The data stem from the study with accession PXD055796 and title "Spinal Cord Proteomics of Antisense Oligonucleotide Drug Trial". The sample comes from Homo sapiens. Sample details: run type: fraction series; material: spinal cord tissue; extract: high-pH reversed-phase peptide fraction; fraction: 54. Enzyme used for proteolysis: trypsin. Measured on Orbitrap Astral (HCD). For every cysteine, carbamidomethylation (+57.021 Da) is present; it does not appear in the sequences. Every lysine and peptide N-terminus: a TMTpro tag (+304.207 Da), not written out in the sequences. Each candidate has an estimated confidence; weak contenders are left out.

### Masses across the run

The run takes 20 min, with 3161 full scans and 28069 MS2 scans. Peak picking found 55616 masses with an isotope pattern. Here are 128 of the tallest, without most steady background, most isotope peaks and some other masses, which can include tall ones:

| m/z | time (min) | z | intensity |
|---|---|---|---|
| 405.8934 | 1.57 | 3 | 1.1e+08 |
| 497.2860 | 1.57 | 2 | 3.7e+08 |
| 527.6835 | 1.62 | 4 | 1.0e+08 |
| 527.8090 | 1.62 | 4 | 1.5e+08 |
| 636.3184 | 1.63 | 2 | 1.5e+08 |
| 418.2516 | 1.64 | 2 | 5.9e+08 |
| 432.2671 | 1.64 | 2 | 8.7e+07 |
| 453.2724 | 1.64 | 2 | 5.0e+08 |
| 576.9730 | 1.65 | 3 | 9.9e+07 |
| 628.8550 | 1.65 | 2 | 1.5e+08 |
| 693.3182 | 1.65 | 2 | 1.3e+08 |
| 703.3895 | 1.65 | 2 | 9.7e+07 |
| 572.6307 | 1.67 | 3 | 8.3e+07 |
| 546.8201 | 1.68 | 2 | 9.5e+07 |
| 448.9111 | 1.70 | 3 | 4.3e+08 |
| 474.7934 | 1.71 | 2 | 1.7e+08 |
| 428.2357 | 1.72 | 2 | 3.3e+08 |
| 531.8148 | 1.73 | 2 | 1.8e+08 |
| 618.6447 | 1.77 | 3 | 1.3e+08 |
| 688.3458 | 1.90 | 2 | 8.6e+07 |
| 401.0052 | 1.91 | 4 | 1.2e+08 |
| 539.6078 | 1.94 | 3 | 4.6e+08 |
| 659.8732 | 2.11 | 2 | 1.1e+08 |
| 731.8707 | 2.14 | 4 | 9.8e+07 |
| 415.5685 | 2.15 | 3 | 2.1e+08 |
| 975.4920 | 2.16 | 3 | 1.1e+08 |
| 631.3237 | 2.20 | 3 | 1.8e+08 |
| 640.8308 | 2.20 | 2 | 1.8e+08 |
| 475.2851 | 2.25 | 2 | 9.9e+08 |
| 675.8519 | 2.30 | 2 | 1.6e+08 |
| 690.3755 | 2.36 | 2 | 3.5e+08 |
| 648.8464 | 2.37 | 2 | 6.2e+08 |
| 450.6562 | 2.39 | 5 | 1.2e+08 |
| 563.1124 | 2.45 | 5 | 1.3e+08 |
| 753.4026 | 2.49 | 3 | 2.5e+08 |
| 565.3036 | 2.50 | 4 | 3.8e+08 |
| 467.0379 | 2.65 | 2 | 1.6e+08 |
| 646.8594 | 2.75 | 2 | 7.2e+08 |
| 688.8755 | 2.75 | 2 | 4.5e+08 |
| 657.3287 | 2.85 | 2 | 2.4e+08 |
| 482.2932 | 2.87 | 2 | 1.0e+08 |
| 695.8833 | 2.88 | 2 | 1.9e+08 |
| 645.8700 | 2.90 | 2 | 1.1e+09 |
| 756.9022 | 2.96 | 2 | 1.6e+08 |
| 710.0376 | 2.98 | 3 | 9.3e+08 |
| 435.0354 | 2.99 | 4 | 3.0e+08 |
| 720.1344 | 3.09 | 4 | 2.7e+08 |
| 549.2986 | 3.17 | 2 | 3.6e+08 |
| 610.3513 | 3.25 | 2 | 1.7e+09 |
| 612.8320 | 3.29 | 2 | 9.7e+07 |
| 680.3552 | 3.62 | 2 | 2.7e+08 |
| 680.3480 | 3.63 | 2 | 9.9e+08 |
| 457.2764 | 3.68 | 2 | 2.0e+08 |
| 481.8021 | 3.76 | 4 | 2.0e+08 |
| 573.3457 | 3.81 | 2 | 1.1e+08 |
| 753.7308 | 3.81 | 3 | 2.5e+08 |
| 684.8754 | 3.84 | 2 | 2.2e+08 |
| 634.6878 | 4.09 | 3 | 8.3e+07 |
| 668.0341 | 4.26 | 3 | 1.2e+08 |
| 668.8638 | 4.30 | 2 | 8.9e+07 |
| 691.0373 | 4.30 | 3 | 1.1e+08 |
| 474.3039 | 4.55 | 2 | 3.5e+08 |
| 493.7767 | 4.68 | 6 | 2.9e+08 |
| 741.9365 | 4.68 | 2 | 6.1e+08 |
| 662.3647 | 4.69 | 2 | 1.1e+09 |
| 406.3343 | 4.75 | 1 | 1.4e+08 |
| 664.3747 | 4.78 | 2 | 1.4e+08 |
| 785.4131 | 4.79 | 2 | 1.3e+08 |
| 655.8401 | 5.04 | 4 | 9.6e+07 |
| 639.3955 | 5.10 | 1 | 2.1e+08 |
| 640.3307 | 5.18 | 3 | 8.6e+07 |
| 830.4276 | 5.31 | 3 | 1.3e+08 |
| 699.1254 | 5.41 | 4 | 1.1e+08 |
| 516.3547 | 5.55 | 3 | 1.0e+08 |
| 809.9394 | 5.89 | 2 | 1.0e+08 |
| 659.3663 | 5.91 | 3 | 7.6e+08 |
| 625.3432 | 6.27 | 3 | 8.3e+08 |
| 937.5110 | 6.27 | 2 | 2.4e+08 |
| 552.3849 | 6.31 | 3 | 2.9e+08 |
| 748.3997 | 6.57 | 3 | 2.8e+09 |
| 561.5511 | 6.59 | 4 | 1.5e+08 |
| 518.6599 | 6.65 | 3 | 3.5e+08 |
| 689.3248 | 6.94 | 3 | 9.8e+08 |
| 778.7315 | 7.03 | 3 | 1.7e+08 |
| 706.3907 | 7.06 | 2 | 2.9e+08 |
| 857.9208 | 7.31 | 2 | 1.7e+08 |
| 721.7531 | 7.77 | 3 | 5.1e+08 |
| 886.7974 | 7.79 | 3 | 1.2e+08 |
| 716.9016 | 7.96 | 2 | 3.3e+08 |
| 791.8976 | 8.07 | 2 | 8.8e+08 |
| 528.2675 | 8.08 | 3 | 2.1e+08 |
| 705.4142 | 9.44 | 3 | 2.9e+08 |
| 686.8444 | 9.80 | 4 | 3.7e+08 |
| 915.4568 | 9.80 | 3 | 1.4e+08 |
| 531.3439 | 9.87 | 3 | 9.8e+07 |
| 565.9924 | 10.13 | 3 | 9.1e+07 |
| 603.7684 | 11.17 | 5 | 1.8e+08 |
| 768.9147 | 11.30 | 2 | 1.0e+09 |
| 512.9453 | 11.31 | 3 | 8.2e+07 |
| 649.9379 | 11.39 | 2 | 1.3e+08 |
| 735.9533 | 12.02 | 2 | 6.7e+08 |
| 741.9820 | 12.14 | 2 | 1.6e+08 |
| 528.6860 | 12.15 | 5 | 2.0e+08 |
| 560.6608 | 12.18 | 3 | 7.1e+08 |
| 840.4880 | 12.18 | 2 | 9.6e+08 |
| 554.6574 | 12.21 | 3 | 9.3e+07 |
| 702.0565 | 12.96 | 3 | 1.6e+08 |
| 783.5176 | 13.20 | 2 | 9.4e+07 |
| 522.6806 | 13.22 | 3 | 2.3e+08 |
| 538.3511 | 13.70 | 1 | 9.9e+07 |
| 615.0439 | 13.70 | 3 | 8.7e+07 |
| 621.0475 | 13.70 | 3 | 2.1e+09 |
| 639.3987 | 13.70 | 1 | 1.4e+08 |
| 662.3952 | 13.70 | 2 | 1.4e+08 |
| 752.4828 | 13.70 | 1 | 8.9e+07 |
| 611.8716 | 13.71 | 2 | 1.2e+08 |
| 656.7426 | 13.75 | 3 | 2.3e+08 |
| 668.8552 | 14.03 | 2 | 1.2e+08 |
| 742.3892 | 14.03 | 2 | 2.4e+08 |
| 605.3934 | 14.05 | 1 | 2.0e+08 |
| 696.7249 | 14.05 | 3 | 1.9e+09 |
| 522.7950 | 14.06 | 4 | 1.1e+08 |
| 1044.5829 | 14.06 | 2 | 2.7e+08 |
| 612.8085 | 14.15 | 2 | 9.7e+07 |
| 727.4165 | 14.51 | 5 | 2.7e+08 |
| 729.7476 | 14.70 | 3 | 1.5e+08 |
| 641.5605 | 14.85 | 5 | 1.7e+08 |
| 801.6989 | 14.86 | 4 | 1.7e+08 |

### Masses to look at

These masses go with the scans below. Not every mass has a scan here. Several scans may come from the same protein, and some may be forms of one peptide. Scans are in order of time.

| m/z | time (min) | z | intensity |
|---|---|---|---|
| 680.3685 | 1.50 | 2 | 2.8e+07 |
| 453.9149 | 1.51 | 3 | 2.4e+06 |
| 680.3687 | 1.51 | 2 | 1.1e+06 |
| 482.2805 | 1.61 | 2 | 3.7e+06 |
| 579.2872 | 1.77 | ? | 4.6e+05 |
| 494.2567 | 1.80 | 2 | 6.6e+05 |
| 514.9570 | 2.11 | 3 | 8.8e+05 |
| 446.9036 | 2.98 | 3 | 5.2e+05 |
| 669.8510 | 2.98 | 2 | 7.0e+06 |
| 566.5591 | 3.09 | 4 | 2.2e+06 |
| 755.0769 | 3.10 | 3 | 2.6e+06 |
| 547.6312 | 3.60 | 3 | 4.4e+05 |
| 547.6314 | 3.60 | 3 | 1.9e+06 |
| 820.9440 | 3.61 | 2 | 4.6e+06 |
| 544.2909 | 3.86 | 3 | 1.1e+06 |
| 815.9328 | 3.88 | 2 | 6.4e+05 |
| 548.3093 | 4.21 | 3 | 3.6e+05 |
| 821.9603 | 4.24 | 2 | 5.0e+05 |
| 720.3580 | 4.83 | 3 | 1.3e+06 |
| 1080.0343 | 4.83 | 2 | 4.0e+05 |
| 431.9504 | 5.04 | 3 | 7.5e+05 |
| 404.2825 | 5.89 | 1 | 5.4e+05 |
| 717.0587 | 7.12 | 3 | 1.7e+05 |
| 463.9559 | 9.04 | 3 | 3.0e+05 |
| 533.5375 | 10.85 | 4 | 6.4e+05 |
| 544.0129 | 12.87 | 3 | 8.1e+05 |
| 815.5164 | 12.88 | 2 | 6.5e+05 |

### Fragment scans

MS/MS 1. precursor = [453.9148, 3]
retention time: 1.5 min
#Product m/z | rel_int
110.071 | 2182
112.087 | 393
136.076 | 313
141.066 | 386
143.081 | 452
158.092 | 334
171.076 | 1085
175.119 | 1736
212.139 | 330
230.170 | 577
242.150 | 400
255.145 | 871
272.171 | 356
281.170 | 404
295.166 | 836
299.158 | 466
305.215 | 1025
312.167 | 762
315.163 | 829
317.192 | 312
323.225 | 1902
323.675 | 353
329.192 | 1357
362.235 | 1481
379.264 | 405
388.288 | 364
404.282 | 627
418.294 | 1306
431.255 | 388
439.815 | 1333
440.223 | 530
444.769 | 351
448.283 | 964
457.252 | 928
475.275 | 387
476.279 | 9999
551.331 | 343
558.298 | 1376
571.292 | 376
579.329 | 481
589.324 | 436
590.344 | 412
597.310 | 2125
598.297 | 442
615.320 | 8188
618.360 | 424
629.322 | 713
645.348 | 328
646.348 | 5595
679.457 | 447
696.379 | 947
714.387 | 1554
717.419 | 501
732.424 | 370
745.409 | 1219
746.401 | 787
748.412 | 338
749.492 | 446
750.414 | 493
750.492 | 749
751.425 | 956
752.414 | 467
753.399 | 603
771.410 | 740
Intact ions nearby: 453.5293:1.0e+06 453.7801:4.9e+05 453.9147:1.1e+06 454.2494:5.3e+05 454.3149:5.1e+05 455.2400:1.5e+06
First choice: GNP[+15.9949]GVGTQGPR (probable, 90%)
Fragment ions: b2 at 476.28; y6 at 615.32; b4 at 646.35; y6-H2O at 597.31; y1 at 175.12; y7 at 714.39; b1 at 362.24; y5 at 558.30; y3 at 329.19; b5 at 745.41; internal-P[+15.9949]G at 171.08; tag ion at 305.22; a2 at 448.28; y7-H2O at 696.38; y4 at 457.25; y2-NH3 at 255.15; internal-GVGT at 315.16; y3-NH3 at 312.17; y8 at 771.41; b4-NH3 at 629.32; y8-H2O at 753.40; y4-NH3 at 440.22; a5 at 717.42; y6-H2O²⁺ at 299.16; internal-P[+15.9949]G-CO at 143.08; y6-NH3 at 598.30; b3 at 589.32; imm R-NH3 at 112.09; y2 at 272.17; y1-NH3 at 158.09

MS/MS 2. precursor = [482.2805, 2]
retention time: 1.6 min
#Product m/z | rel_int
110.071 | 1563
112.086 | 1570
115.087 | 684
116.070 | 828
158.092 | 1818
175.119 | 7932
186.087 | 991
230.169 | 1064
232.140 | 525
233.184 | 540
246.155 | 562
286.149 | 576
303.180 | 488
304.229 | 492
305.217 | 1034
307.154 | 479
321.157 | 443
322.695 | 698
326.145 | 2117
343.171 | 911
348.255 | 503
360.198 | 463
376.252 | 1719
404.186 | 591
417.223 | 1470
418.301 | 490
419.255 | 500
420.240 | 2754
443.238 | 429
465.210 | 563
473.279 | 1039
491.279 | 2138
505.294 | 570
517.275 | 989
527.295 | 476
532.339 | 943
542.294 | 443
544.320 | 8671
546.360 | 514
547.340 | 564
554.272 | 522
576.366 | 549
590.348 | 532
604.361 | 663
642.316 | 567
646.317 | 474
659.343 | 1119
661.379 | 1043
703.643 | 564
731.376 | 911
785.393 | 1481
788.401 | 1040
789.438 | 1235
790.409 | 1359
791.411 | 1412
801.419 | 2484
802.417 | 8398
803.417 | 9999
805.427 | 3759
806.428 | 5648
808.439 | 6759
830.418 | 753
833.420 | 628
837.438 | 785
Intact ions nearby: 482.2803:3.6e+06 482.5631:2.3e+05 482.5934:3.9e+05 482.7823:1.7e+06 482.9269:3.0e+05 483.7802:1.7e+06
First choice: DAIGGAR (secure, 99%)
Fragment ions: y6 at 544.32; y1 at 175.12; b1 at 420.24; b2 at 491.28; y1-NH3 at 158.09; imm R-NH3 at 112.09; b6 at 789.44; b4 at 661.38; y5 at 473.28; internal-GGA at 186.09; y4-NH3 at 343.17; b3 at 604.36; y3-NH3 at 286.15; y2 at 246.16; a3 at 576.37; y3 at 303.18; y6-NH3 at 527.30; y4 at 360.20

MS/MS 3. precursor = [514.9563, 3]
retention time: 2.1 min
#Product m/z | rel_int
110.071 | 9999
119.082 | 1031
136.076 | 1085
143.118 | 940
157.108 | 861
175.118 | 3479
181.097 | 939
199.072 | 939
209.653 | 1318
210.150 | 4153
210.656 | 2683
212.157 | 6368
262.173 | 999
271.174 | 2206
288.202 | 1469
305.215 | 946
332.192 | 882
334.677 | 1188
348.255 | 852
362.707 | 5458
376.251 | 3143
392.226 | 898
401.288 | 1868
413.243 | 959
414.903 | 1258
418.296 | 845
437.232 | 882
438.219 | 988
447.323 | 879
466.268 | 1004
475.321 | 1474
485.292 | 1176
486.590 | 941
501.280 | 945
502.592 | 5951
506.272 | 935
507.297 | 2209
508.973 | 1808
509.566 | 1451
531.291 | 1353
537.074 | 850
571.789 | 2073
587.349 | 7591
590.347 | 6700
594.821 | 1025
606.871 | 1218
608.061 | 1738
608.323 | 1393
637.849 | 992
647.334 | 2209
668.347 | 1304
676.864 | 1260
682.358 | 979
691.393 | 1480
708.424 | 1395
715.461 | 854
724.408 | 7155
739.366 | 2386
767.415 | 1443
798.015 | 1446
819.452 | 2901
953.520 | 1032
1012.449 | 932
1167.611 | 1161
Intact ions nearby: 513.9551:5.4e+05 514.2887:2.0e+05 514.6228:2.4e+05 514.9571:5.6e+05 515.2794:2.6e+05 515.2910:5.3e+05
First choice: AVDTQHGEILR (secure, 99%)
Fragment ions: imm H at 110.07; y5 at 587.35; y6 at 724.41; b3 at 590.35; y6²⁺ at 362.71; y1 at 175.12; b1 at 376.25; b5 at 819.45; y2-NH3 at 271.17; b8²⁺ at 571.79; y3 at 401.29; b4 at 691.39; b2 at 475.32; y2 at 288.20; y10 at 1167.61; y8 at 953.52; tag ion at 305.22; a2 at 447.32; y1-H2O at 157.11; a1 at 348.26

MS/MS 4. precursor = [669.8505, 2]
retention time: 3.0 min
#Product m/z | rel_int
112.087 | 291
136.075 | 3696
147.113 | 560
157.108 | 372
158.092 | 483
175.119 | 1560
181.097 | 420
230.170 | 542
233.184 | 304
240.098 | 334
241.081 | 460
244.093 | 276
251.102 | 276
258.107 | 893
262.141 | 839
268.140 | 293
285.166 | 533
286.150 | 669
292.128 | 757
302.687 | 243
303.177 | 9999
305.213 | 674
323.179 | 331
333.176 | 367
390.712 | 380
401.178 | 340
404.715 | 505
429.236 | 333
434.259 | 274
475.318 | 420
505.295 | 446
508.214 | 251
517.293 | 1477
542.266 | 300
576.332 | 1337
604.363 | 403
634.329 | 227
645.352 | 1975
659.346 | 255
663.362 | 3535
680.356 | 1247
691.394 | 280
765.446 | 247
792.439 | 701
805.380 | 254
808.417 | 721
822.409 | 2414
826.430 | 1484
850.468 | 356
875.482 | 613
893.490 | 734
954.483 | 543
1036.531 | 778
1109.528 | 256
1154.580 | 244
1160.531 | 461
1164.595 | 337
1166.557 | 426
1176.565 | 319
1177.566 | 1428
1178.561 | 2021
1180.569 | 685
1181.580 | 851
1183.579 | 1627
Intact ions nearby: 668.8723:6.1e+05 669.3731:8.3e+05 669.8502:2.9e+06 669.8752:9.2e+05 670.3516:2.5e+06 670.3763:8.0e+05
First choice: PDYLGADQR (secure, 99%)
Fragment ions: y2 at 303.18; imm Y at 136.08; y7 at 822.41; y1 at 175.12; b2 at 517.29; b3 at 680.36; b7 at 1036.53; tag ion at 305.21; y2-NH3 at 286.15; y2-H2O at 285.17; y1-NH3 at 158.09; y1-H2O at 157.11; b5 at 850.47; y3-NH3 at 401.18; imm R-NH3 at 112.09; internal-DQ at 244.09; y6 at 659.35; y7-NH3 at 805.38

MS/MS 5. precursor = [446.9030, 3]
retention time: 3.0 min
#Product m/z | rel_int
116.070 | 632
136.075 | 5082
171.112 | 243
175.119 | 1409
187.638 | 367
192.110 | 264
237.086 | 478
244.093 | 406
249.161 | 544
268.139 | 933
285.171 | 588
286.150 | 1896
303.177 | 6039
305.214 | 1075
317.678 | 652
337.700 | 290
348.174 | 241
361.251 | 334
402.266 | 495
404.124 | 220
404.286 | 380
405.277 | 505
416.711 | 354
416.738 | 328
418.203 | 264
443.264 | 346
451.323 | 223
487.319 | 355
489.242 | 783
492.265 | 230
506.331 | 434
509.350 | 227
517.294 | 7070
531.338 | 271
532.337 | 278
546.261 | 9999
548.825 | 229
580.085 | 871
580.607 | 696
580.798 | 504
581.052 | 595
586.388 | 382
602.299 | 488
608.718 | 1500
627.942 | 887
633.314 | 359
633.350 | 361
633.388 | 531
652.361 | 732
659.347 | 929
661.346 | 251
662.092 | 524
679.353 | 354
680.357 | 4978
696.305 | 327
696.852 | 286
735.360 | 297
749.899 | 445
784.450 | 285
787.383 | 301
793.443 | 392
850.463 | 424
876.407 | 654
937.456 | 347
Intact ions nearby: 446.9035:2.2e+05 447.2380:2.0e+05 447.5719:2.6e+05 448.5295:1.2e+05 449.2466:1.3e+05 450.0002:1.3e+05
The same neutral mass as scan 4, in a different charge state and at about the same time. Shared peaks include that scan's b2, b3, b5, y1, y2 and y6.
First choice: PDYLGADQR (secure, 99%)
Fragment ions: y5 at 546.26; b2 at 517.29; y2 at 303.18; imm Y at 136.08; b3 at 680.36; y2-NH3 at 286.15; y1 at 175.12; tag ion at 305.21; y6 at 659.35; y4 at 489.24; a3 at 652.36; b1 at 402.27; b5 at 850.46; internal-DQ at 244.09; b4 at 793.44; y3 at 418.20; internal-LG at 171.11

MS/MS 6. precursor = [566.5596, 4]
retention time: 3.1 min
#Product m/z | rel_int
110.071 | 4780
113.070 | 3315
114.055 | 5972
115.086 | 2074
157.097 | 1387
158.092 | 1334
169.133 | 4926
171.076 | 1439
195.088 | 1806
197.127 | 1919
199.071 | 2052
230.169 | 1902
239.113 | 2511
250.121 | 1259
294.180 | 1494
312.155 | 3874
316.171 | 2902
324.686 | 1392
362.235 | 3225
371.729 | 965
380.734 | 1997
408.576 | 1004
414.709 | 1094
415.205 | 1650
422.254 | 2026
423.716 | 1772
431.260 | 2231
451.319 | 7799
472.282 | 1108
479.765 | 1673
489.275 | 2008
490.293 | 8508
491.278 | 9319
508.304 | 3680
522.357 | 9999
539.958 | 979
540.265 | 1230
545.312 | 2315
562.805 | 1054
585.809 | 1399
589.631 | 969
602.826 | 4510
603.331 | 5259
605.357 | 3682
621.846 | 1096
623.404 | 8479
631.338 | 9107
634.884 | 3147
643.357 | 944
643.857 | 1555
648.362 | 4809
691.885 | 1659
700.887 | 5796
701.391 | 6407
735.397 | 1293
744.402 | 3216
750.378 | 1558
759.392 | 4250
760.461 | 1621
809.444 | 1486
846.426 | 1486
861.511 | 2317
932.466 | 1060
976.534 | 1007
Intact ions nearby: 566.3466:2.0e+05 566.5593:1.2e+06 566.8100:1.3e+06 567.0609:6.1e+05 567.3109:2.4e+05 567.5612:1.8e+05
First choice: GER[+0.9840]QSPVDIDTHTAK (probable, 90%)
Fragment ions: y2 at 522.36; b2 at 491.28; b3-NH3 at 631.34; y3 at 623.40; y1 at 451.32; y10²⁺+i at 701.39; y10²⁺ at 700.89; y8²⁺+i at 603.33; internal-PV-CO at 169.13; b3 at 648.36; imm H at 110.07; y8²⁺ at 602.83; b4-NH3 at 759.39; internal-PVD at 312.16; b1 at 362.24; y11²⁺ at 744.40; b3-NH3²⁺ at 316.17; internal-TH at 239.11; y5 at 861.51; y7²⁺ at 545.31; y5²⁺ at 431.26; y5-H2O²⁺ at 422.25; y4²⁺ at 380.73; internal-PV at 197.13; b5-NH3²⁺ at 423.72; y6-H2O²⁺ at 479.77; y10-H2O²⁺ at 691.89; y4 at 760.46; b5-NH3 at 846.43; b3²⁺ at 324.69; y11-H2O²⁺ at 735.40; internal-PVDID at 540.27; y6 at 976.53; y4-H2O²⁺ at 371.73; y9-H2O²⁺ at 643.36

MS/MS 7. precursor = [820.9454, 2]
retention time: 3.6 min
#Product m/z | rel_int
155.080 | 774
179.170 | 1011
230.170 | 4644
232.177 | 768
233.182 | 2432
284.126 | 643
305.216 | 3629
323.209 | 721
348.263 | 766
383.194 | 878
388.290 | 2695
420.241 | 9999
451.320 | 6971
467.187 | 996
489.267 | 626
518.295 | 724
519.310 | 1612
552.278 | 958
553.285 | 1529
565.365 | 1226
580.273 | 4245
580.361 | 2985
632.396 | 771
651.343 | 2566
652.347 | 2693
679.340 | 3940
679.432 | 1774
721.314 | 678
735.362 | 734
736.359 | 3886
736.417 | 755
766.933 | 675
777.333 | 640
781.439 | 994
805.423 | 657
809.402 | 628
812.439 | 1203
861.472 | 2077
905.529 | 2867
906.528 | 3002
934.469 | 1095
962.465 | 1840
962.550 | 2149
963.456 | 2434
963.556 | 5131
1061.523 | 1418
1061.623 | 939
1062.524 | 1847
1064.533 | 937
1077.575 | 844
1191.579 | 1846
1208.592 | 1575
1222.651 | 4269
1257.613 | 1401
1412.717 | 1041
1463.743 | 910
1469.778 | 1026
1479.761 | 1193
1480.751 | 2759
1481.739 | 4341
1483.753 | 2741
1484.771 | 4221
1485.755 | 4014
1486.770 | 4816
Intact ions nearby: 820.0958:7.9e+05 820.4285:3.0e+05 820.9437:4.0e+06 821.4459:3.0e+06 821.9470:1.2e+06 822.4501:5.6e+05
First choice: DCVGPEVEK (secure, 99%)
Fragment ions: b1 at 420.24; y1 at 451.32; b2 at 580.27; b3 at 679.34; b4 at 736.36; tag ion at 305.22; y5+i at 906.53; y2 at 580.36; y5 at 905.53; a3 at 651.34; y6 at 962.55; b7+i at 1062.52; b6 at 962.47; y3 at 679.43; b7 at 1061.52; parent-NH3²⁺ at 812.44; a6 at 934.47; a2 at 552.28; y7 at 1061.62; internal-VGPE at 383.19; internal-GPE at 284.13

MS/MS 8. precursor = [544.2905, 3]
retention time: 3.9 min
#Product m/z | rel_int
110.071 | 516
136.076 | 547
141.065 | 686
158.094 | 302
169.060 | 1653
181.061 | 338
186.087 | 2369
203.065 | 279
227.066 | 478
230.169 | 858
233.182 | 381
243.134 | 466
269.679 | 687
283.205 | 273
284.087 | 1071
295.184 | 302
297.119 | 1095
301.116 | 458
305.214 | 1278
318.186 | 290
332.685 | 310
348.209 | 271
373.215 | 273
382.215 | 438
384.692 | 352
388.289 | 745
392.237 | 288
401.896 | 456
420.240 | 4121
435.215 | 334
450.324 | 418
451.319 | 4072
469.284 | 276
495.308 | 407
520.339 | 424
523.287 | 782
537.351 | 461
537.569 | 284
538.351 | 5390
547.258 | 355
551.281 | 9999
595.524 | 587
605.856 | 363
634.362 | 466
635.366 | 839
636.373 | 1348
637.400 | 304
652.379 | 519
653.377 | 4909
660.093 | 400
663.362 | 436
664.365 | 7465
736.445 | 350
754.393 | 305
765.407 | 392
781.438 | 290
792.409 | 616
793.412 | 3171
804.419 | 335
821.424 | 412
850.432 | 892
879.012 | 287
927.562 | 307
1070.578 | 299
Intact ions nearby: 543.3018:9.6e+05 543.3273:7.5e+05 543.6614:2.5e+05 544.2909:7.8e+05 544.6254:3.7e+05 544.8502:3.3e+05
First choice: DMLEGQDSK (secure, 99%)
Fragment ions: b2 at 551.28; b3 at 664.37; y2 at 538.35; y3 at 653.38; b1 at 420.24; y1 at 451.32; b4 at 793.41; internal-GQ at 186.09; a3 at 636.37; tag ion at 305.21; b5 at 850.43; y3-H2O at 635.37; a2 at 523.29; y2²⁺ at 269.68; internal-LE at 243.13; internal-GQD at 301.12; y4-H2O²⁺ at 382.22; y2-H2O at 520.34; y5-NH3 at 821.42; a4 at 765.41; internal-GQ-CO at 158.09; y3-H2O²⁺ at 318.19; y4 at 781.44; internal-DS at 203.07

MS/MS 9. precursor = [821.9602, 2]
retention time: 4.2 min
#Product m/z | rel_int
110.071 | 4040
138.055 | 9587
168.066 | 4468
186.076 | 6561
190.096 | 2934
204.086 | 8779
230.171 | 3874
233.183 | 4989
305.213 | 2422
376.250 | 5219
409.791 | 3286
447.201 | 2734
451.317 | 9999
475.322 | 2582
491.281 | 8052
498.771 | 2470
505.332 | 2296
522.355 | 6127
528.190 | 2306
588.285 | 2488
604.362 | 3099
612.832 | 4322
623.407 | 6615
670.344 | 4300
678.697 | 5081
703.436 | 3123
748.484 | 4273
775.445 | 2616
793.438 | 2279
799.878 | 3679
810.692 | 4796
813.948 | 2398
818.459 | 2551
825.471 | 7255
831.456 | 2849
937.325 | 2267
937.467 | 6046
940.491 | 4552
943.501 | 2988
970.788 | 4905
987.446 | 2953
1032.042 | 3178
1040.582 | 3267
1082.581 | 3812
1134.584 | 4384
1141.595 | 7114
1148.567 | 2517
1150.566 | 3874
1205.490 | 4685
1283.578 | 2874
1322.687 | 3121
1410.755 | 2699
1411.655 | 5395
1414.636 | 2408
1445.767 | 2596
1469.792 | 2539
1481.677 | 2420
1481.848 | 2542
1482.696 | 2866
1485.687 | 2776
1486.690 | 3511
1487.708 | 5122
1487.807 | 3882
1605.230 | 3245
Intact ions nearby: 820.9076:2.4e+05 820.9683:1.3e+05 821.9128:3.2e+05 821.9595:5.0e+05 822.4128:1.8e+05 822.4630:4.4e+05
First choice: ADIVDSDTAK (secure, 99%)
Fragment ions: y1 at 451.32; b2 at 491.28; y5 at 825.47; y3 at 623.41; y2 at 522.36; b1 at 376.25; y6 at 940.49; b4 at 703.44; b3 at 604.36; b5 at 818.46; tag ion at 305.21; y2-NH3 at 505.33

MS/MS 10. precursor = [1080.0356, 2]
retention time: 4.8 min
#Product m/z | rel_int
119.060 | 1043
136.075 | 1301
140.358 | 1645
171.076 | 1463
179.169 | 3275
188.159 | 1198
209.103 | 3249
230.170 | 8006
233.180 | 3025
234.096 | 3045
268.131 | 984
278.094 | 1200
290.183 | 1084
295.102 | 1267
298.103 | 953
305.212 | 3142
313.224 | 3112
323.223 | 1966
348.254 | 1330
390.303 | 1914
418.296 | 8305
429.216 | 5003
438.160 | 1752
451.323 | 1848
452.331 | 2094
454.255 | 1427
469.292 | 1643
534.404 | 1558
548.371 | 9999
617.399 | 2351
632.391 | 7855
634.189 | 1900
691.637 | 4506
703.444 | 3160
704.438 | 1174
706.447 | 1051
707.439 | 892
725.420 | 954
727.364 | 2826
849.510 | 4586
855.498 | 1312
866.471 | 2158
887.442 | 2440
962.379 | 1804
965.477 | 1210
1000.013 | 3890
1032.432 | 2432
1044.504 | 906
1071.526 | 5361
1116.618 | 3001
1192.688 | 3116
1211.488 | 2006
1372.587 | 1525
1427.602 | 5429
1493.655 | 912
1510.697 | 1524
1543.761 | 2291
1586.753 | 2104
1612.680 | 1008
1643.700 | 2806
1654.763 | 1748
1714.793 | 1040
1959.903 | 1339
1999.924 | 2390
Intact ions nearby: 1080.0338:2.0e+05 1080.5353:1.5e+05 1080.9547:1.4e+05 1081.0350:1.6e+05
First choice: LVDAGEECDCGTPK (secure, 99%)
Fragment ions: y2 at 548.37; b1 at 418.30; b3 at 632.39; parent-NH3²⁺ at 1071.53; tag ion at 305.21; y5 at 866.47; a1 at 390.30; y1 at 451.32; y4 at 706.45

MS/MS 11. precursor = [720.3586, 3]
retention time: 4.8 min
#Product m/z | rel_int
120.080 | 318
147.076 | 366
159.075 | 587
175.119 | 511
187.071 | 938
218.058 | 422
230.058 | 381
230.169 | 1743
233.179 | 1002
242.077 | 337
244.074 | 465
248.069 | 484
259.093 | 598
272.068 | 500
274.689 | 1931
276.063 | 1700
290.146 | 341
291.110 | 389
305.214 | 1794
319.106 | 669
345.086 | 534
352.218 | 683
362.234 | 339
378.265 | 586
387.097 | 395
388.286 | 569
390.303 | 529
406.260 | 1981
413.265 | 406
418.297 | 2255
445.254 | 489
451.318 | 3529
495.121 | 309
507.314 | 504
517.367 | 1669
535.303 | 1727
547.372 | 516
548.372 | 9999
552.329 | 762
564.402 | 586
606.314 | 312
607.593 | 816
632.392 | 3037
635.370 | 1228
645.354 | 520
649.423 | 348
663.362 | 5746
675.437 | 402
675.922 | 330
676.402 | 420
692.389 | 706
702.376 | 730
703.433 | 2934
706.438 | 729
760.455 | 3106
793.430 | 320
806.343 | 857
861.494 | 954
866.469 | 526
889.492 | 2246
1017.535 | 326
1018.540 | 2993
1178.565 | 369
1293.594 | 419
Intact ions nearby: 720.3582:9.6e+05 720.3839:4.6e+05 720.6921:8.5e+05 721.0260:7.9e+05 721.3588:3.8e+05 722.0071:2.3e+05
The same neutral mass as scan 10, in a different charge state and at about the same time. Recurring here: scan 10's b1, b3, y1, y2, y4 and y5.
First choice: LVDAGEECDCGTPK (secure, 99%)
Fragment ions: y2 at 548.37; y1 at 451.32; b5 at 760.46; b3 at 632.39; b7 at 1018.54; b4 at 703.43; b1 at 418.30; b6 at 889.49; y2²⁺ at 274.69; tag ion at 305.21; internal-CD at 276.06; b2 at 517.37; a6 at 861.49; internal-DA at 187.07; y4 at 706.44; internal-CGT at 319.11; internal-EE at 259.09; internal-GT at 159.08; a1 at 390.30; y5 at 866.47; internal-CD-CO at 248.07; internal-CG at 218.06; b9 at 1293.59; a4 at 675.44; b8 at 1178.57; y3 at 649.42

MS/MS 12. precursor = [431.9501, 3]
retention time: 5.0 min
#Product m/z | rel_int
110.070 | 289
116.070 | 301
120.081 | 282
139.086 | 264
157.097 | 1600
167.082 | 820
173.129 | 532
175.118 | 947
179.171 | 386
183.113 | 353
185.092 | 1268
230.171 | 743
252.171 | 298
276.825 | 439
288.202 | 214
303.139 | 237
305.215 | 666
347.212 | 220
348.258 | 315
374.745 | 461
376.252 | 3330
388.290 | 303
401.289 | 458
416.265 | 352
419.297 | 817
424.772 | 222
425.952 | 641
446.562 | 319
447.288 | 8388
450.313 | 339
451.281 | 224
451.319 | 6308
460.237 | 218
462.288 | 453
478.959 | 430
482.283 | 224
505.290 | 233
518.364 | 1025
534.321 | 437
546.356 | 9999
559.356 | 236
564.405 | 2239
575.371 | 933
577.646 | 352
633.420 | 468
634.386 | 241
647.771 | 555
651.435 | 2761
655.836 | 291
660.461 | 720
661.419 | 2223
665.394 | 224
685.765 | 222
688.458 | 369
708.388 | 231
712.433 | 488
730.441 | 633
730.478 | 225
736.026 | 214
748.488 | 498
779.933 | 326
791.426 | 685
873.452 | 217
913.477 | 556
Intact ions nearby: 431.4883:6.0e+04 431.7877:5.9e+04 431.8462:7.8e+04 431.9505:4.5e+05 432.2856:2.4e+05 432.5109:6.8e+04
First choice: AAVPSIK (probable, 90%)
Fragment ions: b3 at 546.36; b2 at 447.29; y1 at 451.32; b1 at 376.25; y3 at 651.44; y2 at 564.41; internal-PS-CO at 157.10; internal-PS at 185.09; a3 at 518.36; internal-PS-H2O at 167.08; a2 at 419.30; tag ion at 305.22; b5 at 730.44; y4 at 748.49; b5-H2O at 712.43; y3-H2O at 633.42; y4²⁺ at 374.75; a1 at 348.26; y4-H2O at 730.48

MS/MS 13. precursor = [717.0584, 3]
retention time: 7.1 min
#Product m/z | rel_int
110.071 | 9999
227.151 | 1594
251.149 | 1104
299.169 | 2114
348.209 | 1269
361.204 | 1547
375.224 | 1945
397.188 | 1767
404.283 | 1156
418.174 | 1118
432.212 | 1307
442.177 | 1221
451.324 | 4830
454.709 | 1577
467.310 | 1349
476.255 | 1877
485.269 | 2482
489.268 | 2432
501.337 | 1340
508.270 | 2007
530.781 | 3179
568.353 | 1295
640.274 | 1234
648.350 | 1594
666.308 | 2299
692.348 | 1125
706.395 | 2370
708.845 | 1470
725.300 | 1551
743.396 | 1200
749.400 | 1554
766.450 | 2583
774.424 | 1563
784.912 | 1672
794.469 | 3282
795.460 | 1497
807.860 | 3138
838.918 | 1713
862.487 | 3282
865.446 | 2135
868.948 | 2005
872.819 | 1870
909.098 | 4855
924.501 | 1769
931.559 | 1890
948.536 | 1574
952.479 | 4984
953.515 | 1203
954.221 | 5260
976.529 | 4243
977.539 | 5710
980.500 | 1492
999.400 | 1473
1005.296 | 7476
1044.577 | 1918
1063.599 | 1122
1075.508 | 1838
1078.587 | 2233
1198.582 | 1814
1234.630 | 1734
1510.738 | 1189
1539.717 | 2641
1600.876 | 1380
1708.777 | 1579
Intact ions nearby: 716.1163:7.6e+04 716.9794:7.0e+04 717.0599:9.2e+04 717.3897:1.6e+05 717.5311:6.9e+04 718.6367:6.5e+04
First choice: VEN[+0.9840]TLNIHEDLDK (secure, 98%)
Fragment ions: imm H at 110.07; y1 at 451.32; b6 at 976.53; y4 at 794.47; b5 at 862.49; y6²⁺ at 530.78; b3 at 648.35; a6 at 948.54; b4 at 749.40; b1 at 404.28

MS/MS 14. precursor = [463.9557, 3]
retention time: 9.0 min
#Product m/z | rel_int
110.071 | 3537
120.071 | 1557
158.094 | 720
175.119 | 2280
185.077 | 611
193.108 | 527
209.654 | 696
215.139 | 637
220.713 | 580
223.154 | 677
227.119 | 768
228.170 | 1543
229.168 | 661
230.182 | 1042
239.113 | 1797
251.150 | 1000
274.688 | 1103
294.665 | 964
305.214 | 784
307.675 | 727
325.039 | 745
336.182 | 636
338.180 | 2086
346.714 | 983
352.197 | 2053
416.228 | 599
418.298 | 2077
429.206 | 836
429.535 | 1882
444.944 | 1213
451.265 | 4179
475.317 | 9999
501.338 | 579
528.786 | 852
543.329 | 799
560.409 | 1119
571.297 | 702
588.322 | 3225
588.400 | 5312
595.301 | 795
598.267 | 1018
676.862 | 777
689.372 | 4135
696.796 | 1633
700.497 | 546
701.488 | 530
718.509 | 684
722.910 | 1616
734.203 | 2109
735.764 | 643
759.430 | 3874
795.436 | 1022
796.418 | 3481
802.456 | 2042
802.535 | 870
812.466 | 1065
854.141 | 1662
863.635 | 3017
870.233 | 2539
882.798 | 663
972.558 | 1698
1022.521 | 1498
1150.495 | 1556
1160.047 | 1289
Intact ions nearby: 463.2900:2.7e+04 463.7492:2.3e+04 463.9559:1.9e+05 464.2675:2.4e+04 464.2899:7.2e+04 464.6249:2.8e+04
First choice: LGILTHLYR (secure, 99%)
Fragment ions: b2 at 475.32; b3 at 588.40; y3 at 451.27; y5 at 689.37; imm H at 110.07; y4 at 588.32; y1 at 175.12; y2 at 338.18; b1 at 418.30; internal-LTH at 352.20; y6 at 802.46; internal-TH at 239.11; y8 at 972.56; a3 at 560.41; internal-HL at 251.15; y4²⁺ at 294.67; b5 at 802.54; tag ion at 305.21; y1-NH3 at 158.09; y4-NH3 at 571.30; internal-HL-CO at 223.15; internal-LT at 215.14; y5-H2O²⁺ at 336.18; b4 at 701.49

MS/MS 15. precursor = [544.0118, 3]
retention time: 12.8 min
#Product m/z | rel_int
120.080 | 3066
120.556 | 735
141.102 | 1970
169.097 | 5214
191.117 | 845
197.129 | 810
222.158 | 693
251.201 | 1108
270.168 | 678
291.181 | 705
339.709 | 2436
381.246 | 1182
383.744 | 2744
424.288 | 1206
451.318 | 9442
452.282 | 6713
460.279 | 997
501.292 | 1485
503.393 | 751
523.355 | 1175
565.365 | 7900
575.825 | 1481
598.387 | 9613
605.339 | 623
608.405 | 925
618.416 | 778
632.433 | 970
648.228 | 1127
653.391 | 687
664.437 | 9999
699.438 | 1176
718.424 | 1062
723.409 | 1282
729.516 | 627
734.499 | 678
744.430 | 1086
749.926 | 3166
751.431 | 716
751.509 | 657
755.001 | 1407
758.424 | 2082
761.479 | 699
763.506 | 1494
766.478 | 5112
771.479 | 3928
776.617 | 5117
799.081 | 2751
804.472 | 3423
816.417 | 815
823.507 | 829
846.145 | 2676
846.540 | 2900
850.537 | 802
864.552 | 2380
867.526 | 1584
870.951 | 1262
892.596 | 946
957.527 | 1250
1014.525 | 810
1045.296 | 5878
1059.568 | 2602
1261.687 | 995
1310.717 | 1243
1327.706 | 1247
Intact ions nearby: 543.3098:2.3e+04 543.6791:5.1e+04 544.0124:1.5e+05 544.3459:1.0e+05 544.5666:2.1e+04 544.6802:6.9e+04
First choice: FIVVTPAFK (secure, 99%)
Fragment ions: b3 at 664.44; y2 at 598.39; y1 at 451.32; b2 at 565.37; b1 at 452.28; internal-PA at 169.10; y4 at 766.48; imm F at 120.08; b5-H2O at 846.54; y4²⁺ at 383.74; b5 at 864.55; internal-PA-CO at 141.10; y5 at 867.53; b4 at 763.51; a1 at 424.29; y2-NH3²⁺ at 291.18

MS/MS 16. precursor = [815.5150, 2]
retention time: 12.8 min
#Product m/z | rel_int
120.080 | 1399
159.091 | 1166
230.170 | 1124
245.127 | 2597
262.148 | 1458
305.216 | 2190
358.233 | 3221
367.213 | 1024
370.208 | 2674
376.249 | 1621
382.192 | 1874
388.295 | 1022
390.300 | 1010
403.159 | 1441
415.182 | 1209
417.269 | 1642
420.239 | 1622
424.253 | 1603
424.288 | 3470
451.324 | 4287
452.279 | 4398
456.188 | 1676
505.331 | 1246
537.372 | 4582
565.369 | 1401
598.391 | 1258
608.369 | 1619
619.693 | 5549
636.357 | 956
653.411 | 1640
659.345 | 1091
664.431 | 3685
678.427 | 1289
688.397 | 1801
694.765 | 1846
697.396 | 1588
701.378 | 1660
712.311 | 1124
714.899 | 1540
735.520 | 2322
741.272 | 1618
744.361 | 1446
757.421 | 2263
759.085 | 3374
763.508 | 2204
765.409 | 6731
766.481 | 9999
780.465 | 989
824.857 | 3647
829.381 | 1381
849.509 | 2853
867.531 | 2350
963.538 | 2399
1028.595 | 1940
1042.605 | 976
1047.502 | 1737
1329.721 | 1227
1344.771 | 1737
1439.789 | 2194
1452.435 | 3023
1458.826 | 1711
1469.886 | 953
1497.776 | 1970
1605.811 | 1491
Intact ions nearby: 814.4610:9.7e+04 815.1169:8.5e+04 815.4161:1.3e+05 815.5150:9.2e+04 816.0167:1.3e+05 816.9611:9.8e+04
Same neutral mass as scan 15, at another charge and at about the same time. The peaks in common include scan 15's b1, b2, b3, b4, y1, y2, y4 and y5.
First choice: FIVVTPAFK (secure, 99%)
Fragment ions: y4 at 766.48; a2 at 537.37; b1 at 452.28; y1 at 451.32; b3 at 664.43; a1 at 424.29; y5-H2O at 849.51; y5 at 867.53; b4 at 763.51; tag ion at 305.22; b2 at 565.37; imm F at 120.08; y2 at 598.39

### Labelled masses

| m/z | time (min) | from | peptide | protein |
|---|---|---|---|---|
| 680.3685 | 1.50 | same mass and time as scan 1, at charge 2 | GNP[+15.9949]GVGTQGPR | COL14A1 |
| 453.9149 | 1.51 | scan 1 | GNP[+15.9949]GVGTQGPR | COL14A1 |
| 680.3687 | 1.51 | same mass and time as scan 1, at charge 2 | GNP[+15.9949]GVGTQGPR | COL14A1 |
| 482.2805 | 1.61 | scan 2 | DAIGGAR | PSMC2 |
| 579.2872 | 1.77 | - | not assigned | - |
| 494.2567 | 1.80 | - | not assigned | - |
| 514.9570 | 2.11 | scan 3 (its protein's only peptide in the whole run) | AVDTQHGEILR | SCARA3 (rests on one peptide) |
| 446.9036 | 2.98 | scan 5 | PDYLGADQR | PSMC2 |
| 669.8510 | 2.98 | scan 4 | PDYLGADQR | PSMC2 |
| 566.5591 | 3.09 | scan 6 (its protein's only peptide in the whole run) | GER[+0.9840]QSPVDIDTHTAK | CA2 (rests on one peptide) |
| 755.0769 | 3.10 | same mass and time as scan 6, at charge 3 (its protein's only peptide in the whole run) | GER[+0.9840]QSPVDIDTHTAK | CA2 (rests on one peptide) |
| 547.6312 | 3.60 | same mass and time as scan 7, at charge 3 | DCVGPEVEK | PGK1 |
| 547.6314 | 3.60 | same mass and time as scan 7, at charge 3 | DCVGPEVEK | PGK1 |
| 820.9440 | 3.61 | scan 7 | DCVGPEVEK | PGK1 |
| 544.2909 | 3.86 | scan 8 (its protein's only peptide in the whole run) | DMLEGQDSK | WDR37 (rests on one peptide) |
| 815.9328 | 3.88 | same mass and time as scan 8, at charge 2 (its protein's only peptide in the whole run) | DMLEGQDSK | WDR37 (rests on one peptide) |
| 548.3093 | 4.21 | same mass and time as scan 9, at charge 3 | ADIVDSDTAK | BLTP1 |
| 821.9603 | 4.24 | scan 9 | ADIVDSDTAK | BLTP1 |
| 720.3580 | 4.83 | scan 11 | LVDAGEECDCGTPK | ADAM9 |
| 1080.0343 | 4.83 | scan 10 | LVDAGEECDCGTPK | ADAM9 |
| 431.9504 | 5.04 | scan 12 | AAVPSIK | PGK1 |
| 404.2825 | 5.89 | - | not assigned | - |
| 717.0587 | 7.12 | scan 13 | VEN[+0.9840]TLNIHEDLDK | NCOA7 |
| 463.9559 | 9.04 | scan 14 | LGILTHLYR | NAGK |
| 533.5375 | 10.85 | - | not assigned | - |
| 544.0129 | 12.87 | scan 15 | FIVVTPAFK | BLTP1 |
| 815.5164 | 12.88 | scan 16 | FIVVTPAFK | BLTP1 |

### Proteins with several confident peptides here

- Scans 2, 4 and 5: 2 peptides of 26S proteasome regulatory subunit 7 (PSMC2, P35998). These scans cover residues 2-10 and 278-284 of its 433 residues.
- Scans 7 and 12: 2 peptides of Phosphoglycerate kinase 1 (PGK1, P00558). These scans cover residues 42-48 and 98-106 of its 417 residues.
- Scans 9, 15 and 16: 2 peptides of Bridge-like lipid transfer protein family member 1 (BLTP1, Q2LD37). These scans cover residues 2150-2158 and 2480-2489 of its 5005 residues.